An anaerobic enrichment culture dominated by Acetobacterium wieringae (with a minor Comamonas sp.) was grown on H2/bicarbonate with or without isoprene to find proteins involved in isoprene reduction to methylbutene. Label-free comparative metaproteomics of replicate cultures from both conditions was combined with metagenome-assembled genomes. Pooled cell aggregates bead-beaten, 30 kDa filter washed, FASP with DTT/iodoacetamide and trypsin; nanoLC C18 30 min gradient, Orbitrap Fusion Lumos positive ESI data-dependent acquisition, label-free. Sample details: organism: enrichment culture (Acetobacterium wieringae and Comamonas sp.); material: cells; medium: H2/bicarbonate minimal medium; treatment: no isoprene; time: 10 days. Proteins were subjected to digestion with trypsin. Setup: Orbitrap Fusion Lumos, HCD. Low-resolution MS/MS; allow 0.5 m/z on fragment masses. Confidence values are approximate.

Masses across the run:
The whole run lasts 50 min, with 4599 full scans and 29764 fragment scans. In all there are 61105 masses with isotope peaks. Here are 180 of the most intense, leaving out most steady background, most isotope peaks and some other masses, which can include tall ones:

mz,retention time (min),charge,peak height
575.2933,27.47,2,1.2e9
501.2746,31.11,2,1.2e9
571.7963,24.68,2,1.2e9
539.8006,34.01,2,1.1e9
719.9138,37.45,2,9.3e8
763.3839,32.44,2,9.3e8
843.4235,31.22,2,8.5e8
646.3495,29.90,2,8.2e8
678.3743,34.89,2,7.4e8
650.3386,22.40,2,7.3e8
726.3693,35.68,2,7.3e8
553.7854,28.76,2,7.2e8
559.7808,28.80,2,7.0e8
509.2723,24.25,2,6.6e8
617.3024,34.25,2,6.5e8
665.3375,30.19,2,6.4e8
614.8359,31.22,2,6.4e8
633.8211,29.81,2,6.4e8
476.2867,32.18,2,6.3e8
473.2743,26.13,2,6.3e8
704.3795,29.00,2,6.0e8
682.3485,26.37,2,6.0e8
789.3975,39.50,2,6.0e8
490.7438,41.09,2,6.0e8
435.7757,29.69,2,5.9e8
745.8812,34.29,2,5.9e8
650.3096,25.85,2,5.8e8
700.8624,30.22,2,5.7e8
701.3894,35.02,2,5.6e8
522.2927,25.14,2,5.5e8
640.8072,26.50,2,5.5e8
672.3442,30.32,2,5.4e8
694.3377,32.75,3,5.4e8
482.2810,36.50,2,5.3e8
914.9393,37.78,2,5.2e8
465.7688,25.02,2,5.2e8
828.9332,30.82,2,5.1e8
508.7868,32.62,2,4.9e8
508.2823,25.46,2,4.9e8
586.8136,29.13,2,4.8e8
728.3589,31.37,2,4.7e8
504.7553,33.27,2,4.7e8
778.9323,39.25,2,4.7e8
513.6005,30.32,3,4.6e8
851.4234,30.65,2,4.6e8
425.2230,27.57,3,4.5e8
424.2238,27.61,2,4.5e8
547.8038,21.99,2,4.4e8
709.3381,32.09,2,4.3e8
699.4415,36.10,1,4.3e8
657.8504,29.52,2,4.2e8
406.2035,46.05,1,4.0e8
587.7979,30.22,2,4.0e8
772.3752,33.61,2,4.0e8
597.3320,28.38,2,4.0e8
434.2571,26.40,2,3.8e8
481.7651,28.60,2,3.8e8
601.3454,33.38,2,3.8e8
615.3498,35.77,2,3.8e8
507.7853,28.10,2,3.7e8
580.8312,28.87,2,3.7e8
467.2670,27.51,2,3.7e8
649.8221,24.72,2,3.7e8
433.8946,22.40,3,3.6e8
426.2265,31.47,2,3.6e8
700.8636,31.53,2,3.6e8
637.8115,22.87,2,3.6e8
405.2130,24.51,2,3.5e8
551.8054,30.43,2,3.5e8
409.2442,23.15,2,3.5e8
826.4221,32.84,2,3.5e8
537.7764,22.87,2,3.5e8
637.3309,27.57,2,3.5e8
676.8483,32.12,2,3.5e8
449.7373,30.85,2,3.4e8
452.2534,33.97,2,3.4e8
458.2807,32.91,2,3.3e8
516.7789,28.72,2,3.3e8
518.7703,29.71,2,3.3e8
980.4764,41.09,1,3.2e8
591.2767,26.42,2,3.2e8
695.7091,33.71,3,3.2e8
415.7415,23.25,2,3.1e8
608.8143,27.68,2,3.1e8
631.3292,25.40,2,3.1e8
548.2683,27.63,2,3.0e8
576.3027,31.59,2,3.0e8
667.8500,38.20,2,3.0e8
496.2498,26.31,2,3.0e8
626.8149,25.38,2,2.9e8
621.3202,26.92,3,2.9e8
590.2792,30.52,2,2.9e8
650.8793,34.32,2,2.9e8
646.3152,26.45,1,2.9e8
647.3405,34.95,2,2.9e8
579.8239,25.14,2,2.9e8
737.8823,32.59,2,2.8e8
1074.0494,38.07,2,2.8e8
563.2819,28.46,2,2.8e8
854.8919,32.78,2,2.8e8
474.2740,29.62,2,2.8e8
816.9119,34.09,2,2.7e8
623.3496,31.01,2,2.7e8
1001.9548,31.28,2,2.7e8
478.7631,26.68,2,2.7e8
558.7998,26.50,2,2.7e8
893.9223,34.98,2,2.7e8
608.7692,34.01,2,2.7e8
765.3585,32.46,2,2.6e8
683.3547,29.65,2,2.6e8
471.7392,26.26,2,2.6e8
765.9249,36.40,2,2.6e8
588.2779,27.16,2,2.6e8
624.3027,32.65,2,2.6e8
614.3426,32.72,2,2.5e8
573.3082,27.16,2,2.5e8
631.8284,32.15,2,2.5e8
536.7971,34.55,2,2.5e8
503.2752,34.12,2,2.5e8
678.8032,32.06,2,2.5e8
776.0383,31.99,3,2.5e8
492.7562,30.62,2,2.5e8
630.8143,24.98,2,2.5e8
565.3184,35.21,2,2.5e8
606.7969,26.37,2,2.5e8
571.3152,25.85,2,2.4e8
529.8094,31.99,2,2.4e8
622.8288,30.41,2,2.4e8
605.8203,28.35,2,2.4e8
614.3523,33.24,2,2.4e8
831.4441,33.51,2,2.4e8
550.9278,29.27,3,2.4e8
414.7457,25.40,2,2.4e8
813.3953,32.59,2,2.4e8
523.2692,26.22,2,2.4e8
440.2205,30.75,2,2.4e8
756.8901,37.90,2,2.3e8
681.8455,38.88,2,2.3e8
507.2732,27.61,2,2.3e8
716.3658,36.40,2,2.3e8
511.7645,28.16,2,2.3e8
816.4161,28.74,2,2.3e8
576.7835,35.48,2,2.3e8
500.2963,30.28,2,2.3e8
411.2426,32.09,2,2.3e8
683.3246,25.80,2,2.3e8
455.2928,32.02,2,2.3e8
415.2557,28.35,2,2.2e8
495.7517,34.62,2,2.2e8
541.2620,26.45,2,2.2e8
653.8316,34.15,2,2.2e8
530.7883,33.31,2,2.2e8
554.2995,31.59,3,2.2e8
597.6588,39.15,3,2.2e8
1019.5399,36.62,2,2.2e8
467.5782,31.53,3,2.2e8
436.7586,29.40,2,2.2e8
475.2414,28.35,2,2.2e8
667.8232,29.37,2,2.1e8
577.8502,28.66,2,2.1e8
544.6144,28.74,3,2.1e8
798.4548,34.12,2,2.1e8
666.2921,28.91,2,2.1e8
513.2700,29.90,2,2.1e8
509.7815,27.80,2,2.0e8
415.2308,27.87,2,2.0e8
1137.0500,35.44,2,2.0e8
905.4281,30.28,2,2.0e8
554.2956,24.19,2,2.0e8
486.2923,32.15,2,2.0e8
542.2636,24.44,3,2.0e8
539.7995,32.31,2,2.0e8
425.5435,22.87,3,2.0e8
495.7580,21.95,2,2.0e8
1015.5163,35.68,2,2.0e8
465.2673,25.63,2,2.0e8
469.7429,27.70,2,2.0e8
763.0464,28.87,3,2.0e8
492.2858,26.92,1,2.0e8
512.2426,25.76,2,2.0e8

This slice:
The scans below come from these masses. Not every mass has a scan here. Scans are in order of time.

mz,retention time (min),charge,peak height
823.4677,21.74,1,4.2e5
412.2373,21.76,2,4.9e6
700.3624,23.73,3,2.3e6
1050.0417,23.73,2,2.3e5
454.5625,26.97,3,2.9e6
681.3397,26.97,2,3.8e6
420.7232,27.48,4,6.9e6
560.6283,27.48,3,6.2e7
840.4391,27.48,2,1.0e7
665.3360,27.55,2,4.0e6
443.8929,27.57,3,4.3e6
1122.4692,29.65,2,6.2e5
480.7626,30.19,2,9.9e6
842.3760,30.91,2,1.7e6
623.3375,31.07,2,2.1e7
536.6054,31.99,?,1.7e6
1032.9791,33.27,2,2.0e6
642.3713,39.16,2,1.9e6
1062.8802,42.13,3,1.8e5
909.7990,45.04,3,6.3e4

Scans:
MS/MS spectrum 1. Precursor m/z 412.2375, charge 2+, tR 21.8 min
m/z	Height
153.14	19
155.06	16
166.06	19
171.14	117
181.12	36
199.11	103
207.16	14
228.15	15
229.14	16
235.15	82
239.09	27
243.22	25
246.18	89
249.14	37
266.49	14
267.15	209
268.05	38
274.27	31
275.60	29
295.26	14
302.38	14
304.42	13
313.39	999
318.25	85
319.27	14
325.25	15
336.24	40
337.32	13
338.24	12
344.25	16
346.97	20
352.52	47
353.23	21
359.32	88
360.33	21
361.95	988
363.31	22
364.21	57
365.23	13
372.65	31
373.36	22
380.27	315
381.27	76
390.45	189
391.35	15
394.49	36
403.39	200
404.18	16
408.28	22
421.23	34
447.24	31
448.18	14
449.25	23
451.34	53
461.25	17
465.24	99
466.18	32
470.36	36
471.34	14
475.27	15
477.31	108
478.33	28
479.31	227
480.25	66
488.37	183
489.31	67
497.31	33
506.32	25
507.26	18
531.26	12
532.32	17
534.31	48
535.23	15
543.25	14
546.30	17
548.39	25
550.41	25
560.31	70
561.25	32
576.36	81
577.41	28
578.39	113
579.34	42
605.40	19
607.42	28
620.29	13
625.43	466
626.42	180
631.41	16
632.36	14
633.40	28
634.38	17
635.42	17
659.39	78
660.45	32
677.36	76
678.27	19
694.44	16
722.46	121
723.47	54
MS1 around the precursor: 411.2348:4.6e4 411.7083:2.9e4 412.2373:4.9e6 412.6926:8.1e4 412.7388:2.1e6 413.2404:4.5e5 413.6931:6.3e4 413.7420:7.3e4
Sequence: TPHEIVK - very strong
Fragment matches: a2 = 171.14; b2-18 = 181.12; b2 = 199.11; y2 = 246.18; y5^2 = 313.39; b3-18 = 318.25; b3 = 336.24; y3 = 359.32; y3 iso1 = 360.33; y6^2 = 361.95; precursor-18^2 = 403.39; b4-18 = 447.24; b4 = 465.24; b4 iso1 = 466.18; y4-18 = 470.36; y4 = 488.37; y4 iso1 = 489.31; b5-18 = 560.31; b5-18 iso1 = 561.25; b5 = 578.39; b5 iso1 = 579.34; y5-18 = 607.42; y5 = 625.43; y5 iso1 = 626.42; b6-18 = 659.39; b6-18 iso1 = 660.45; b6 = 677.36; b6 iso1 = 678.27; y6 = 722.46; y6 iso1 = 723.47

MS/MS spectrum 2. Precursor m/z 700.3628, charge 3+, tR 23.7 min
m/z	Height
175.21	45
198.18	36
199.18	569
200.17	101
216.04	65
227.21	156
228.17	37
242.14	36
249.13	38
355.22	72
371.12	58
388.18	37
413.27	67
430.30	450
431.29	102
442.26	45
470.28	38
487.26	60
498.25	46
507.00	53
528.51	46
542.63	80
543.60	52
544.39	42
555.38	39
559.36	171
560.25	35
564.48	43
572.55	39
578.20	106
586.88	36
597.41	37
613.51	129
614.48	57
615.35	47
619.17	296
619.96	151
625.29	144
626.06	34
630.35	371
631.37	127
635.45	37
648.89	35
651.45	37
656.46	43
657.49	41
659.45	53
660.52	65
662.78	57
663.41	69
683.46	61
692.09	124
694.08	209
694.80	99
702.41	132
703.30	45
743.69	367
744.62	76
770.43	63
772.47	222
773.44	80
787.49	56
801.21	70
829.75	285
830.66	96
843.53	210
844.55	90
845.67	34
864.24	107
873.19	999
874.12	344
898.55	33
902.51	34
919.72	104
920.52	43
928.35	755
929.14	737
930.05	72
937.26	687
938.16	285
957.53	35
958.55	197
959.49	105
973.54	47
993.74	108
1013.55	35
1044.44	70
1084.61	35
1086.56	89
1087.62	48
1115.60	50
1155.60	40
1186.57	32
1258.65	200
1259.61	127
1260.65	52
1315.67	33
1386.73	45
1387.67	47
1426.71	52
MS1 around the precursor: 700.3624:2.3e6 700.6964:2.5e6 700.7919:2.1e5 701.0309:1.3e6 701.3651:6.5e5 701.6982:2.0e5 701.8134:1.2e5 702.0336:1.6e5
Sequence: LIQSGDVKGDKDAAAAEPASR - very strong
Fragment matches: y1 = 175.21; a2 = 199.18; b2 = 227.21; b3 = 355.22; y4 = 430.30; y4 iso1 = 431.29; b4 = 442.26; y5 = 559.36; y5 iso1 = 560.25; b6-17 = 597.41; b19^3 = 613.51; y19^3 = 625.29; y6 = 630.35; y6 iso1 = 631.37; y7-18 = 683.46; y14^2 = 694.08; precursor-18^3 = 694.80; y15^2 = 743.69; y8 = 772.47; y8 iso1 = 773.44; y17^2 = 829.75; y9 = 843.53; y9 iso1 = 844.55; y18^2 = 873.19; b9 = 898.55; b19^2 = 919.72; y19^2 = 937.26; y10 = 958.55; y10 iso1 = 959.49; y20^2 = 993.74; b10 = 1013.55; y11 = 1086.56; y11 iso1 = 1087.62; y13 = 1258.65; y13 iso1 = 1259.61; y14 = 1386.73; y14 iso1 = 1387.67

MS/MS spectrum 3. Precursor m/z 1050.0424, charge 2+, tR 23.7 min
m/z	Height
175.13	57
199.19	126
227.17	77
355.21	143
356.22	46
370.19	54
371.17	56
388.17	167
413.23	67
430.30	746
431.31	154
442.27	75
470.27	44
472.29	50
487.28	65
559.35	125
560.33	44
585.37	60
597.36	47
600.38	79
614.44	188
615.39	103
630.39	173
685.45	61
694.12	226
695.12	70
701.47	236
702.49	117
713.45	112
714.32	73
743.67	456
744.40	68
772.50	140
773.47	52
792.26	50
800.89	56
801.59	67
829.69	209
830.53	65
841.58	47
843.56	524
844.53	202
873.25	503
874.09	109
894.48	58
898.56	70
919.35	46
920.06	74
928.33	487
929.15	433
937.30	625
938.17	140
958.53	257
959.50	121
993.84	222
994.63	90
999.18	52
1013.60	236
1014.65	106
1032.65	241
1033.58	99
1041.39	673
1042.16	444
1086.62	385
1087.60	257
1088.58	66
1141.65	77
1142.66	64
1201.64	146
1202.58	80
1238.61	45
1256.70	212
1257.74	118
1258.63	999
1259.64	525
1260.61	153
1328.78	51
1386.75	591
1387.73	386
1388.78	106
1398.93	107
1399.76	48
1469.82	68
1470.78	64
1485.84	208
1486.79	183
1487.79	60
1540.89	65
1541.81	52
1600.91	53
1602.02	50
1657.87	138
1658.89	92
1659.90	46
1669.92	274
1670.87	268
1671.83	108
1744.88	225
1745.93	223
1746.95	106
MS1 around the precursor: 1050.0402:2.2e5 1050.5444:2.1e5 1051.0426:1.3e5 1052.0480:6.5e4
Same neutral mass as scan 2, at another charge and at about the same time. Recurring here: scan 2's y13, y14, y14^2, y15^2, y17^2, y18^2, y19^2 and y20^2.
Sequence: LIQSGDVKGDKDAAAAEPASR - very strong
Fragment matches: y1 = 175.13; a2 = 199.19; b2 = 227.17; b3 = 355.21; b3 iso1 = 356.22; y4-17 = 413.23; y4 = 430.30; y4 iso1 = 431.31; b4 = 442.27; y5 = 559.35; y5 iso1 = 560.33; b6-17 = 597.36; b6 = 614.44; y6 = 630.39; a7 = 685.45; y14^2 = 694.12; y7 = 701.47; y7 iso1 = 702.49; b7 = 713.45; y15^2 = 743.67; y8 = 772.50; y8 iso1 = 773.47; y16^2 = 800.89; y17^2 = 829.69; b8 = 841.58; y9 = 843.56; y9 iso1 = 844.53; y18^2 = 873.25; b9 = 898.56; y19^2 = 937.30; y10 = 958.53; y10 iso1 = 959.50; y20^2 = 993.84; b10 = 1013.60; b10 iso1 = 1014.65; precursor-18^2 = 1041.39; y11 = 1086.62; y11 iso1 = 1087.60; b11 = 1141.65; b11 iso1 = 1142.66; y12 = 1201.64; y12 iso1 = 1202.58; b12-18 = 1238.61; b12 = 1256.70; b12 iso1 = 1257.74; y13 = 1258.63; y13 iso1 = 1259.64; y14 = 1386.75; y14 iso1 = 1387.73; b14 = 1398.93; b14 iso1 = 1399.76; b15 = 1469.82; b15 iso1 = 1470.78; y15 = 1485.84; y15 iso1 = 1486.79; b16 = 1540.89; b16 iso1 = 1541.81; y16 = 1600.91; y16 iso1 = 1602.02; y17 = 1657.87; y17 iso1 = 1658.89; b17 = 1669.92; b17 iso1 = 1670.87; y18 = 1744.88; y18 iso1 = 1745.93

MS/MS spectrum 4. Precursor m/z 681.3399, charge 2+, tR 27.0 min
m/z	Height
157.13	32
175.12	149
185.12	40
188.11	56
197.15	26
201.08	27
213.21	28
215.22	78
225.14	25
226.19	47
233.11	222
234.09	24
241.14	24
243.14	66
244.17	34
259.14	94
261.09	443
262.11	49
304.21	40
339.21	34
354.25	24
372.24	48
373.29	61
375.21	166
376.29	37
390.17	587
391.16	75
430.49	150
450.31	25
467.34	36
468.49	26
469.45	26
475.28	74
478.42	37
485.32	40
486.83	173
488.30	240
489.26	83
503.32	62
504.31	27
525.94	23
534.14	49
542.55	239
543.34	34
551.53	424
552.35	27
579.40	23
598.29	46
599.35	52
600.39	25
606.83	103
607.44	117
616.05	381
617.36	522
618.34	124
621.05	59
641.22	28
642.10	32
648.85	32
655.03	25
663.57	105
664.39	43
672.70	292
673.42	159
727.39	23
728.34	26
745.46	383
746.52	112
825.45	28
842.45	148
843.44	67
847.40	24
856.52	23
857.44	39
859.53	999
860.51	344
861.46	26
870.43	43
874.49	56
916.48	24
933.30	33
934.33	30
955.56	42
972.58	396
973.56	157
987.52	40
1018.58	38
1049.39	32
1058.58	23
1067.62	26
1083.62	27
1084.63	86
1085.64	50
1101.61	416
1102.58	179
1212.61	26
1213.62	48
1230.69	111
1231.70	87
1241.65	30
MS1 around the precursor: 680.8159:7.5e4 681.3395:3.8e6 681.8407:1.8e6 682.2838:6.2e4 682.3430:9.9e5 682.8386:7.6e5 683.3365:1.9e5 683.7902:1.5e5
Sequence: MEEINKELAER - very strong
Fragment matches: y1-18 = 157.13; y1 = 175.12; a2 = 233.11; b2-18 = 243.14; b2 = 261.09; y2 = 304.21; b3-18 = 372.24; y3 = 375.21; y3 iso1 = 376.29; b3 = 390.17; b3 iso1 = 391.16; y7^2 = 430.49; a4 = 475.28; b4-18 = 485.32; y8^2 = 486.83; y4 = 488.30; y4 iso1 = 489.26; b4 = 503.32; b4 iso1 = 504.31; y9-18^2 = 542.55; y9^2 = 551.53; y10-18^2 = 606.83; y10^2 = 616.05; y5 = 617.36; y5 iso1 = 618.34; precursor-18^2 = 672.70; y6 = 745.46; y6 iso1 = 746.52; y7-17 = 842.45; y7-17 iso1 = 843.44; b7-17 = 857.44; y7 = 859.53; y7 iso1 = 860.51; b7 = 874.49; y8-17 = 955.56; y8 = 972.58; y8 iso1 = 973.56; b8 = 987.52; b9 = 1058.58; y9-18 = 1083.62; y9-17 = 1084.63; y9-17 iso1 = 1085.64; y9 = 1101.61; y9 iso1 = 1102.58; y10-18 = 1212.61; y10-17 = 1213.62; y10 = 1230.69; y10 iso1 = 1231.70

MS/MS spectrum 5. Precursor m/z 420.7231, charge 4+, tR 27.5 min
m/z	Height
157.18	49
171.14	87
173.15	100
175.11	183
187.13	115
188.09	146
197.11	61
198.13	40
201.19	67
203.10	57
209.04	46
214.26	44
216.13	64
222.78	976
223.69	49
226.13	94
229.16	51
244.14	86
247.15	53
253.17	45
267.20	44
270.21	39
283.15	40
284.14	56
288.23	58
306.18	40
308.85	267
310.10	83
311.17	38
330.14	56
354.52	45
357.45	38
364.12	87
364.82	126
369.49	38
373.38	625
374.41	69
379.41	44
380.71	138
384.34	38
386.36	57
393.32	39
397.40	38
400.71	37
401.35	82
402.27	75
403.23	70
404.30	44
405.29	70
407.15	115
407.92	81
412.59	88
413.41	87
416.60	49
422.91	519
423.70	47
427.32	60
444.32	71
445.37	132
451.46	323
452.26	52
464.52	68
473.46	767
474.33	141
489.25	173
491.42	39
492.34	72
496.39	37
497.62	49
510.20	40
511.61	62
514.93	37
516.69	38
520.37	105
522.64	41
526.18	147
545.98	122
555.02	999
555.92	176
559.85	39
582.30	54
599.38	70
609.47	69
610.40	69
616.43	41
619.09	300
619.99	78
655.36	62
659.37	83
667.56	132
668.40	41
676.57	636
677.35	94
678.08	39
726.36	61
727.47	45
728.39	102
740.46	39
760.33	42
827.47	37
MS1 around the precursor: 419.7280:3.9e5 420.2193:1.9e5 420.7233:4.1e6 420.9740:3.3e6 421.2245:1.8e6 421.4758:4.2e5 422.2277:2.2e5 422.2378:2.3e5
Sequence: NTIDKYTVEGDLRR - very strong
Fragment matches: y1 = 175.11; a2 = 188.09; b2 = 216.13; y3^2 or b4^2 = 222.78; y5^2 = 308.85; y6^2 = 373.38; y7^2 = 422.91; y11^3 = 451.46; y8^2 = 473.46; y12^3 = 489.25; y9-18^2 = 545.98; y9^2 = 555.02; y5 = 616.43; y10^2 or b11^2 = 619.09; y11^2 = 676.57; y6-17 = 728.39

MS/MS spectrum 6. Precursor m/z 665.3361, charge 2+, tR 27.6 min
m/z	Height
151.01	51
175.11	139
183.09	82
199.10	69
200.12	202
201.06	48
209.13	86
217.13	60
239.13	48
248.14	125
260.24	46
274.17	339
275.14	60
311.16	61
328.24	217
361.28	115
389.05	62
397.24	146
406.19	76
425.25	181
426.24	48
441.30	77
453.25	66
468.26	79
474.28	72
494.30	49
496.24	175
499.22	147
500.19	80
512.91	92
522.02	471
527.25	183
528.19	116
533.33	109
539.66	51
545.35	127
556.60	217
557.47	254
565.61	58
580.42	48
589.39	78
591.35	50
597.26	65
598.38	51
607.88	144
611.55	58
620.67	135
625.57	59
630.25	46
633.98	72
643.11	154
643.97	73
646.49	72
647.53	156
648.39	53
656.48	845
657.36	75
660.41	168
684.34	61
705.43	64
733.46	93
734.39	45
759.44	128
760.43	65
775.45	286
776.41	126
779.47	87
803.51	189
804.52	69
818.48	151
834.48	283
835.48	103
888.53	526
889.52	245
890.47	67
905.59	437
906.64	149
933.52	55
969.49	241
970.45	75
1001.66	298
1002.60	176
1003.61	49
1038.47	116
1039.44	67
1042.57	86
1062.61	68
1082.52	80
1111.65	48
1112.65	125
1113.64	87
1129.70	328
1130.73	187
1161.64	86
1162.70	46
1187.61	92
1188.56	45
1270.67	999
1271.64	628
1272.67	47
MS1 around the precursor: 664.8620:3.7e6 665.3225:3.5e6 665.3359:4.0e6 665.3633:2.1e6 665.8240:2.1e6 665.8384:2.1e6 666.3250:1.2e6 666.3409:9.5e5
Sequence: DTAHATSIGDLTK - very strong
Fragment matches: b2-18 = 199.10; b2 = 217.13; y2 = 248.14; a3 = 260.24; y3 = 361.28; a4 = 397.24; b4 = 425.25; b4 iso1 = 426.24; a5 = 468.26; b5 = 496.24; y10^2 = 522.02; y5 = 533.33; y11^2 = 557.47; b6 = 597.26; y12^2 = 607.88; y6 = 646.49; precursor-18^2 = 656.48; b7 = 684.34; y7 = 733.46; y7 iso1 = 734.39; b8-18 = 779.47; y8 = 834.48; y8 iso1 = 835.48; y9-17 = 888.53; y9-17 iso1 = 889.52; y9 = 905.59; y9 iso1 = 906.64; b10 = 969.49; b10 iso1 = 970.45; y10 = 1042.57; b11 = 1082.52; y11 = 1113.64

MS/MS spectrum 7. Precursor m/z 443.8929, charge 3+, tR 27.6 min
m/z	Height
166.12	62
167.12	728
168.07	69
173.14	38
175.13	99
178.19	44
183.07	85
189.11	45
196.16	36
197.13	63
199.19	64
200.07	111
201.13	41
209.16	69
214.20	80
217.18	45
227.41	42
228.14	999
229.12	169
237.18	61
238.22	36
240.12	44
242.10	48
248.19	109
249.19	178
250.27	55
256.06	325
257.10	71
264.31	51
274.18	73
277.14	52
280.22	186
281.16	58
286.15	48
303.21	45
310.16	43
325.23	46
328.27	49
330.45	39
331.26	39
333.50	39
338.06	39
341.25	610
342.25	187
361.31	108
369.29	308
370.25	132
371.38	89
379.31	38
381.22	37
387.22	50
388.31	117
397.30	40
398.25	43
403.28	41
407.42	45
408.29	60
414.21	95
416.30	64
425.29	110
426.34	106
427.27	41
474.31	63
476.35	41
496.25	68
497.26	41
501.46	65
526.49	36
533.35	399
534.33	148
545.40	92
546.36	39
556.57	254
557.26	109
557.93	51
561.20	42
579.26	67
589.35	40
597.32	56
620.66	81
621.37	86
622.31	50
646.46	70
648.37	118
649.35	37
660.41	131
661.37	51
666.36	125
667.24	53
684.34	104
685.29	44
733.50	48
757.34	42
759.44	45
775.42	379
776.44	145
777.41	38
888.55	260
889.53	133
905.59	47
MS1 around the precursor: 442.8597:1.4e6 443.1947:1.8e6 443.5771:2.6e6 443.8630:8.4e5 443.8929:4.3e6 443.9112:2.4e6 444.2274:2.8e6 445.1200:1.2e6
Same neutral mass as scan 6, at another charge and at about the same time. Shared peaks include that scan's b7, y2, y3, y5, y6, y7, y9 and y11^2.
Sequence: DTAHATSIGDLTK - very strong
Fragment matches: b2 = 217.18; y2 = 248.19; y3 = 361.31; b4 = 425.29; b5 = 496.25; y5 = 533.35; y5 iso1 = 534.33; y11^2 = 557.26; b6 = 597.32; y6 = 646.46; b7-18 = 666.36; b7-18 iso1 = 667.24; b7 = 684.34; b7 iso1 = 685.29; y7 = 733.50; y9-17 = 888.55; y9-17 iso1 = 889.53; y9 = 905.59

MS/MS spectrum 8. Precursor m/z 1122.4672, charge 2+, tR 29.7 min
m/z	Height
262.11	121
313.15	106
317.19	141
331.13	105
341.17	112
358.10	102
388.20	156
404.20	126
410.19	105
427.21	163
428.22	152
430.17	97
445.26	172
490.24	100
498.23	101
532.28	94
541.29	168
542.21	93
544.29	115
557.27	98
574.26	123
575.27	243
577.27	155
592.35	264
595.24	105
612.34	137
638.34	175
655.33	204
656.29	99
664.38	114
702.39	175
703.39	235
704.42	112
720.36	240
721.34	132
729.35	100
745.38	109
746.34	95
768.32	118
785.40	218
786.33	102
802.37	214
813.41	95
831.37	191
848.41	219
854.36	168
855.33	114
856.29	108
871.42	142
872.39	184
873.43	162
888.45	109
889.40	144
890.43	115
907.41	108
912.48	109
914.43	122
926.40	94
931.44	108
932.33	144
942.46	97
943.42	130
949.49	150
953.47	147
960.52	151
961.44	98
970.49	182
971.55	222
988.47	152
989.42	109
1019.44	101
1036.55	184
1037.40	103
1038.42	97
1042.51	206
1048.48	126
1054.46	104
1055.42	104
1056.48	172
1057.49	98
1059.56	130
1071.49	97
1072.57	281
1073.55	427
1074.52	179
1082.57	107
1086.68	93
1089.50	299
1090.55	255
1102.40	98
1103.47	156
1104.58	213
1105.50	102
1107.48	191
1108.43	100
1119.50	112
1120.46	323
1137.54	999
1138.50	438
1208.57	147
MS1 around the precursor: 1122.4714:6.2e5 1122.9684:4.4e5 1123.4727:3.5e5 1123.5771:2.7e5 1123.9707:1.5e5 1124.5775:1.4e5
Sequence: DSNAGFQQTSAPQSNNNM[Oxidation]SVM - very strong
Fragment matches: b3 = 317.19; b4 = 388.20; b5-18 = 427.21; b5 = 445.26; b6-18 = 574.26; b6-17 = 575.27; b6 = 592.35; b7-18 = 702.39; b7-17 = 703.39; b7-17 iso1 = 704.42; b7 = 720.36; b7 iso1 = 721.34; b8-17 = 831.37; b8 = 848.41; y8 = 912.48; b9-18 = 931.44; b9 = 949.49; b10-17 = 1019.44; b10 = 1036.55; b10 iso1 = 1037.40; b11-18 = 1089.50; b11 = 1107.48; b11 iso1 = 1108.43; y10-18 = 1119.50; y10-17 = 1120.46; y10 = 1137.54; y10 iso1 = 1138.50; y11 = 1208.57

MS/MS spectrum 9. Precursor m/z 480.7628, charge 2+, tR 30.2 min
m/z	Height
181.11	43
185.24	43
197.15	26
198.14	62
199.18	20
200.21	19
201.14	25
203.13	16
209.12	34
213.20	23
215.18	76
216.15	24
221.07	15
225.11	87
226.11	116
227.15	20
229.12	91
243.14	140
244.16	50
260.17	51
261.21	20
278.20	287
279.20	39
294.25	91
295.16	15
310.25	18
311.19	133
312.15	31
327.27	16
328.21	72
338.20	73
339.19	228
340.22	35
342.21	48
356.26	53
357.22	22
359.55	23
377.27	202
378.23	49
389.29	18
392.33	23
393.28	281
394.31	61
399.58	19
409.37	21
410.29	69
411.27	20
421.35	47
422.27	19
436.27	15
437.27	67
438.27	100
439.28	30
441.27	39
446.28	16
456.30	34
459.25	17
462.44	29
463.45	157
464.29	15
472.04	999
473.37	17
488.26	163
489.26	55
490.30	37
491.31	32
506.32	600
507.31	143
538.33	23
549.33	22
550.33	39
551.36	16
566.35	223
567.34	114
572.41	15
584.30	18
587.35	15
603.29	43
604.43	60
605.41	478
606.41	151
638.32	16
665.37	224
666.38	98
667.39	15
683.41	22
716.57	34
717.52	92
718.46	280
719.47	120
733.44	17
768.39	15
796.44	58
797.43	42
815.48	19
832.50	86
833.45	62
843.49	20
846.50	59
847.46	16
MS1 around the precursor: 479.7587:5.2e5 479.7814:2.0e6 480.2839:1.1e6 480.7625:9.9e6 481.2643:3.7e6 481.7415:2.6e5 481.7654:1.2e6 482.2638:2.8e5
Sequence: QNLVEVMK - very strong
Fragment matches: a2 = 215.18; b2-18 = 225.11; b2-17 = 226.11; b2 = 243.14; y2-18 = 260.17; y2 = 278.20; y5-18^2 = 294.25; a3 = 328.21; b3-18 = 338.20; b3-17 = 339.19; b3 = 356.26; y3 = 377.27; y3 iso1 = 378.23; b4-18 = 437.27; b4-17 = 438.27; b4-17 iso1 = 439.28; precursor-18^2 = 472.04; y4-18 = 488.26; y4 = 506.32; y4 iso1 = 507.31; b5-18 = 566.35; y5 = 605.41; y5 iso1 = 606.41; b6-18 = 665.37; b6 = 683.41; y6 = 718.46; y6 iso1 = 719.47; b7-18 = 796.44; y7 = 832.50

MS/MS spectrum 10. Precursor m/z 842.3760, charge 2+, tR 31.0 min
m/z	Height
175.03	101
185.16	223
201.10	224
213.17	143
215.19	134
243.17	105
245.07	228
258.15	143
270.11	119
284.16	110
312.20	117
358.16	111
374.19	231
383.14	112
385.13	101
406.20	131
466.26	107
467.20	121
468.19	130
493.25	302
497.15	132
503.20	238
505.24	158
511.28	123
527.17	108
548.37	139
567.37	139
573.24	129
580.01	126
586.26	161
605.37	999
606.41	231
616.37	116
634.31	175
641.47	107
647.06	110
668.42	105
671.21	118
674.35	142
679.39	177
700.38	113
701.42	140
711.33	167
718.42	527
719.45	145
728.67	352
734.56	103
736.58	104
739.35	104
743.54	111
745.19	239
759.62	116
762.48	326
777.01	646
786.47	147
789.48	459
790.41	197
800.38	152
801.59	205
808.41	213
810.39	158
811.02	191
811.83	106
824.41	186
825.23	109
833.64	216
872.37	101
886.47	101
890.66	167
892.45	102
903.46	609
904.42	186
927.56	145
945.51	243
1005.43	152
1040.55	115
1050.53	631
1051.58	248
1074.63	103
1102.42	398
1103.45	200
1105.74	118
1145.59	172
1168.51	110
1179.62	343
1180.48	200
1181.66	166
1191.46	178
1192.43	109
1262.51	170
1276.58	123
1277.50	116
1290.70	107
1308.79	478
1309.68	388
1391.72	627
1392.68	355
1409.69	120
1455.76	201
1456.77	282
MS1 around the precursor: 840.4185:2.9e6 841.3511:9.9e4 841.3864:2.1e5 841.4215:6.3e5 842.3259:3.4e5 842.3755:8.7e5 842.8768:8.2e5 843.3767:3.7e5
Sequence: MPM[Oxidation]EEFNAIGTNTGR - moderate; alternatively M[Oxidation]PMEEFNAIGTNTGR - very weak
The site of the modification is ambiguous.
Fragment matches for the leading candidate: y1 = 175.03; a2 = 201.10; y2-17 = 215.19; b3-18 = 358.16; b4 = 505.24; y5 = 548.37; y6 = 605.37; y6 iso1 = 606.41; b5 = 634.31; y7-18 = 700.38; y7-17 = 701.42; y7 = 718.42; y7 iso1 = 719.45; y13^2 = 728.67; y14^2 = 777.01; y8 = 789.48; y8 iso1 = 790.41; precursor-18^2 = 833.64; y9-17 = 886.47; y9 = 903.46; y9 iso1 = 904.42; y10 = 1050.53; y10 iso1 = 1051.58; y11 = 1179.62; y11 iso1 = 1180.48; y12 = 1308.79; y12 iso1 = 1309.68; y13 = 1455.76

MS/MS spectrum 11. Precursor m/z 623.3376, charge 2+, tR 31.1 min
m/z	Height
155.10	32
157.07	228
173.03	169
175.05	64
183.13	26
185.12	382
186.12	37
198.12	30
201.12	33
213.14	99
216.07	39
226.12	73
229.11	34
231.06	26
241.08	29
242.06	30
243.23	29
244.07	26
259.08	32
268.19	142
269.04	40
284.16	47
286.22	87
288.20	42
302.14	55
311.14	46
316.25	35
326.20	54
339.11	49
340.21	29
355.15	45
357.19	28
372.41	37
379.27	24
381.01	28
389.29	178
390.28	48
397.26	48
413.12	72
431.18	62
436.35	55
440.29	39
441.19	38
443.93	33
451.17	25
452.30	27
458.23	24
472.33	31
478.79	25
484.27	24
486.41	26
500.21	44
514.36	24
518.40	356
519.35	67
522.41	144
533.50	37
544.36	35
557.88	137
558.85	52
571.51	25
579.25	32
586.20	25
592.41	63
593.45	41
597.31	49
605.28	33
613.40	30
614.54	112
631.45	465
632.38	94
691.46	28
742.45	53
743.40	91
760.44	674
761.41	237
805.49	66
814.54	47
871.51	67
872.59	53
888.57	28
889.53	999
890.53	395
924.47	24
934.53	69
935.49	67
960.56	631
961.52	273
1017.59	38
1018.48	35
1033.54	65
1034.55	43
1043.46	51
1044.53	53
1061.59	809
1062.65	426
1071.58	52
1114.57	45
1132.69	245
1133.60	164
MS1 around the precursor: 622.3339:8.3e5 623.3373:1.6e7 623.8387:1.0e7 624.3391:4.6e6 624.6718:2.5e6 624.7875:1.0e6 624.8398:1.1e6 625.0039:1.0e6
Sequence: LATAEEIETIR - very strong
Fragment matches: y1-18 or a2 = 157.07; b2 = 185.12; b3-18 = 268.19; b3 = 286.22; y2 = 288.20; b4 = 357.19; y3 = 389.29; y3 iso1 = 390.28; b5 = 486.41; y4 = 518.40; y4 iso1 = 519.35; y9-18^2 = 522.41; y10-18^2 = 557.88; b6-18 = 597.31; y5-18 = 613.40; precursor-18^2 = 614.54; y5 = 631.45; y5 iso1 = 632.38; y6-18 = 742.45; y6-17 = 743.40; y6 = 760.44; y6 iso1 = 761.41; y7-18 = 871.51; y7 = 889.53; y7 iso1 = 890.53; y8 = 960.56; y8 iso1 = 961.52; y9-17 = 1044.53; y9 = 1061.59; y9 iso1 = 1062.65; b10 = 1071.58; y10-18 = 1114.57; y10 = 1132.69; y10 iso1 = 1133.60

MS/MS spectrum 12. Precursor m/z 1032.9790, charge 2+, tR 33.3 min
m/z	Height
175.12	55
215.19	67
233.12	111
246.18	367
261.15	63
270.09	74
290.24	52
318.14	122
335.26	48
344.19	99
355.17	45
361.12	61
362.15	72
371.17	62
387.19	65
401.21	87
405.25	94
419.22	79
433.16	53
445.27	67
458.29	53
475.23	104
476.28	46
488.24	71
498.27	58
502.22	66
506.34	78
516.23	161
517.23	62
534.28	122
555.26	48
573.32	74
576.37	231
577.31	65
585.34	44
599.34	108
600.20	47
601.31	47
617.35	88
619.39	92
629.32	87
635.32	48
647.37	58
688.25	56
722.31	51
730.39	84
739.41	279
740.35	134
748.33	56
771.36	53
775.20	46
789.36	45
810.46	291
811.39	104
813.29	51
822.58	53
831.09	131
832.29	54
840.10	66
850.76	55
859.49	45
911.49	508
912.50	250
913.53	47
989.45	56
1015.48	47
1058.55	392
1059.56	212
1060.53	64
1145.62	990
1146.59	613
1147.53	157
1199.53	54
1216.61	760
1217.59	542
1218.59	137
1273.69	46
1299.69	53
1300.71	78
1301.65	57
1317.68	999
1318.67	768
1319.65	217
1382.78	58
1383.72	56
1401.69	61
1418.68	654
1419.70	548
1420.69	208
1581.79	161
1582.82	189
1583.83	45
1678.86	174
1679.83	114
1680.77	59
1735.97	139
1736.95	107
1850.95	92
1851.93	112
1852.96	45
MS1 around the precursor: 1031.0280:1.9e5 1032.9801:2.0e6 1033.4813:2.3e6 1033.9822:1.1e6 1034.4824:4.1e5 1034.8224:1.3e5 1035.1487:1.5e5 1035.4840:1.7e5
Sequence: ITDGPYTTASFTAYTNDAR - very strong
Fragment matches: y1 = 175.12; b2 = 215.19; y2 = 246.18; y3-17 = 344.19; y3 = 361.12; b4 = 387.19; y4-17 = 458.29; y4 = 475.23; y10^2 = 573.32; y5 = 576.37; y5 iso1 = 577.31; a6 = 619.39; b6-18 = 629.32; b6 = 647.37; y6-17 = 722.31; b7-18 = 730.39; y6 = 739.41; y6 iso1 = 740.35; b7 = 748.33; y7 = 810.46; y7 iso1 = 811.39; y15-18^2 = 831.09; y15^2 = 840.10; y8 = 911.49; y8 iso1 = 912.50; b10-18 = 989.45; y9 = 1058.55; y9 iso1 = 1059.56; y10 = 1145.62; y10 iso1 = 1146.59; y11-17 = 1199.53; y11 = 1216.61; y11 iso1 = 1217.59; y12-18 = 1299.69; y12-17 = 1300.71; y12-17 iso1 = 1301.65; y12 = 1317.68; y12 iso1 = 1318.67; y13-17 = 1401.69; y13 = 1418.68; y13 iso1 = 1419.70; y14 = 1581.79; y14 iso1 = 1582.82; y15 = 1678.86; y15 iso1 = 1679.83; y16 = 1735.97; y16 iso1 = 1736.95; y17 = 1850.95; y17 iso1 = 1851.93

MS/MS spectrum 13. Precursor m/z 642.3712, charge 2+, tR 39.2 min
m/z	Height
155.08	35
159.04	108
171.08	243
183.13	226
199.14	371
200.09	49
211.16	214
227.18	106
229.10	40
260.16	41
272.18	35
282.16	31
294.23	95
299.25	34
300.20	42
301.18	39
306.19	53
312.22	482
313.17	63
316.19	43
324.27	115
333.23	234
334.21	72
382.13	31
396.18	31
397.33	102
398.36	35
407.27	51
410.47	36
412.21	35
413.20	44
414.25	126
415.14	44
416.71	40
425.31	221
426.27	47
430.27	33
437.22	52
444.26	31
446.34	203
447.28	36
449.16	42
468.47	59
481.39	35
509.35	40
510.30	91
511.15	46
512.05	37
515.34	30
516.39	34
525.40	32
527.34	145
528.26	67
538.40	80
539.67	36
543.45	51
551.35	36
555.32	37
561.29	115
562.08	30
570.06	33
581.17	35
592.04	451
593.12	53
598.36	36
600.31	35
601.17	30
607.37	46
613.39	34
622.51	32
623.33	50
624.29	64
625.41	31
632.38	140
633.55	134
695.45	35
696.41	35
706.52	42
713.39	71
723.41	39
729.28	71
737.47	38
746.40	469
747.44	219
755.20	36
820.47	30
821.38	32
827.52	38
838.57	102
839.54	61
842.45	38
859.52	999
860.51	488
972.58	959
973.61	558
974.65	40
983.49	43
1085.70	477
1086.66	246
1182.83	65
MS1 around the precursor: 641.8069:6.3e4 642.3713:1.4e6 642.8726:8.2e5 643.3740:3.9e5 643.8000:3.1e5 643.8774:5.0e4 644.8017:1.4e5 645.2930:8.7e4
Sequence: TPIILNADLWK - very strong
Fragment matches: immonium W = 159.04; a2 = 171.08; b2 = 199.14; b3-18 = 294.23; b3 = 312.22; y2-17 = 316.19; y2 = 333.23; a4 = 397.33; b4-18 = 407.27; b4 = 425.31; b4 iso1 = 426.27; y3 = 446.34; y3 iso1 = 447.28; b5 = 538.40; y4 = 561.29; y10^2 = 592.04; y5 = 632.38; a7 = 695.45; b7-17 = 706.52; b7 = 723.41; y6 = 746.40; y6 iso1 = 747.44; b8-18 = 820.47; b8-17 = 821.38; b8 = 838.57; b8 iso1 = 839.54; y7-17 = 842.45; y7 = 859.52; y7 iso1 = 860.51; y8 = 972.58; y8 iso1 = 973.61; y9 = 1085.70; y9 iso1 = 1086.66

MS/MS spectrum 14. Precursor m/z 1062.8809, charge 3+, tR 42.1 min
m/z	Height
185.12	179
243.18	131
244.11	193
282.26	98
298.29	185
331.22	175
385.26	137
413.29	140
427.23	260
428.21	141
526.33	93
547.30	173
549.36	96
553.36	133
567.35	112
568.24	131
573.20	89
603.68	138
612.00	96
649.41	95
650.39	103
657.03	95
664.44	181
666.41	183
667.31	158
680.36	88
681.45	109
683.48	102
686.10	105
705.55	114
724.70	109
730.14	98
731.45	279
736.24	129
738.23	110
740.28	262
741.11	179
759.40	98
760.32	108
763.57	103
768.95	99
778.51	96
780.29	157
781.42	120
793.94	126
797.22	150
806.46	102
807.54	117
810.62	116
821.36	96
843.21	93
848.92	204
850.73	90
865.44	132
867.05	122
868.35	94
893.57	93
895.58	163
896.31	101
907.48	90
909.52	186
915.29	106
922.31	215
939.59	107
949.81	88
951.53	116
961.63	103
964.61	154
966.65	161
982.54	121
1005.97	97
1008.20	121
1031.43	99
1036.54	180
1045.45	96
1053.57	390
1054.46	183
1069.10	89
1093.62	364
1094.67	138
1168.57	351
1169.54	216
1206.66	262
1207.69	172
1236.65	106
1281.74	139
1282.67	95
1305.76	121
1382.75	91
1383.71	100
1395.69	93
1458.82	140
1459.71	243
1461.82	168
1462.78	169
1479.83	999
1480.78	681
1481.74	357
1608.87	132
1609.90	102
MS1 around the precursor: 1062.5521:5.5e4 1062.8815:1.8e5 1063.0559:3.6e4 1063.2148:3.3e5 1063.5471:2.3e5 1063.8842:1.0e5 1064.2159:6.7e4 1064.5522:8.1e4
Sequence: AILEVGGPENLIVTTAEPTIDSANTMFASPK - very strong
Fragment matches: b2 = 185.12; y2 = 244.11; b3 = 298.29; y3 = 331.22; y4-17 = 385.26; b4 = 427.23; b5 = 526.33; y5 = 549.36; y6 = 680.36; y7 = 781.42; y8 = 895.58; y10-17 = 1036.54; y10 = 1053.57; y10 iso1 = 1054.46; b11 = 1093.62; b11 iso1 = 1094.67; y11 = 1168.57; y11 iso1 = 1169.54; b12 = 1206.66; b12 iso1 = 1207.69; y12 = 1281.74; y12 iso1 = 1282.67; b13 = 1305.76; y13 = 1382.75; y14 = 1479.83; y14 iso1 = 1480.78; y15 = 1608.87; y15 iso1 = 1609.90

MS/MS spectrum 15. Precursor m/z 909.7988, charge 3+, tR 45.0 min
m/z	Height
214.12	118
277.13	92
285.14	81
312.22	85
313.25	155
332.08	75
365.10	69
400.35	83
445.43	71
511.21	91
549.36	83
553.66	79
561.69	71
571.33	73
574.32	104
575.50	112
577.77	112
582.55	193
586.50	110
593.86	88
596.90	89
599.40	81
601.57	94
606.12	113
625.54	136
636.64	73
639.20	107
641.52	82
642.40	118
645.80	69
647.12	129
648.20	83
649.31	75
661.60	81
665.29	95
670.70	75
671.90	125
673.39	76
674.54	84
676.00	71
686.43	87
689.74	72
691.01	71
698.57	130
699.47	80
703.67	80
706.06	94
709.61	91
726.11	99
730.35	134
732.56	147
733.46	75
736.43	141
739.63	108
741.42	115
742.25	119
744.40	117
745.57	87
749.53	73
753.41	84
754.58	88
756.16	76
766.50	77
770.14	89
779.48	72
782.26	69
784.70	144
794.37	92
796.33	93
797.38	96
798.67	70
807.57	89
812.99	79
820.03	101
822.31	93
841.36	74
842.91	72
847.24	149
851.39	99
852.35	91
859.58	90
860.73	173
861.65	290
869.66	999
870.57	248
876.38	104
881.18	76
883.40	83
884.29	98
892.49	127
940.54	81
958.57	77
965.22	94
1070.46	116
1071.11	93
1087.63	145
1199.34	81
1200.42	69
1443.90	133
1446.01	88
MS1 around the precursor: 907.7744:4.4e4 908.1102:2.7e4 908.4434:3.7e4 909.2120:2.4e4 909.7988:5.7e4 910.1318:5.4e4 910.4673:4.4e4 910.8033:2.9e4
Sequence: [Carbamyl]-IGVFEPLTGANAAGGELEVEGVELANK - strong
Fragment matches: b2 = 214.12; a3 = 285.14; b3 = 313.25; y3 = 332.08; y4 = 445.43; b5-18 = 571.33; y5 = 574.32; y6 = 673.39; b6 = 686.43; b15-18^2 = 691.01; y7 = 730.35; y8 = 859.58; y9 = 958.57; y20^2 = 965.22; y22^2 or y10-17 = 1070.46; y10 = 1087.63; y14 = 1443.90

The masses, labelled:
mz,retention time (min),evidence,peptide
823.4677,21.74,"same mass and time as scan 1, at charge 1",TPHEIVK
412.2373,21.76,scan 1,TPHEIVK
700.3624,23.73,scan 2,LIQSGDVKGDKDAAAAEPASR
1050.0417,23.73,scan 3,LIQSGDVKGDKDAAAAEPASR
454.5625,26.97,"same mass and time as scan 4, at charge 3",MEEINKELAER
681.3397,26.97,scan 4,MEEINKELAER
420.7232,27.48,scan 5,NTIDKYTVEGDLRR
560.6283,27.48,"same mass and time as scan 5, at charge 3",NTIDKYTVEGDLRR
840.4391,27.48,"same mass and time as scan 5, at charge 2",NTIDKYTVEGDLRR
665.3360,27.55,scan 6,DTAHATSIGDLTK
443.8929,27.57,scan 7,DTAHATSIGDLTK
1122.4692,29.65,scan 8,DSNAGFQQTSAPQSNNNM[Oxidation]SVM
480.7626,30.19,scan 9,QNLVEVMK
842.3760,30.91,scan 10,MPM[Oxidation]EEFNAIGTNTGR (site uncertain)
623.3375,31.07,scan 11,LATAEEIETIR
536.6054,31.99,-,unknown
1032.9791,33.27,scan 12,ITDGPYTTASFTAYTNDAR
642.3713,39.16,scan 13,TPIILNADLWK
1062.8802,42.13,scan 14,AILEVGGPENLIVTTAEPTIDSANTMFASPK
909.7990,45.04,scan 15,[Carbamyl]-IGVFEPLTGANAAGGELEVEGVELANK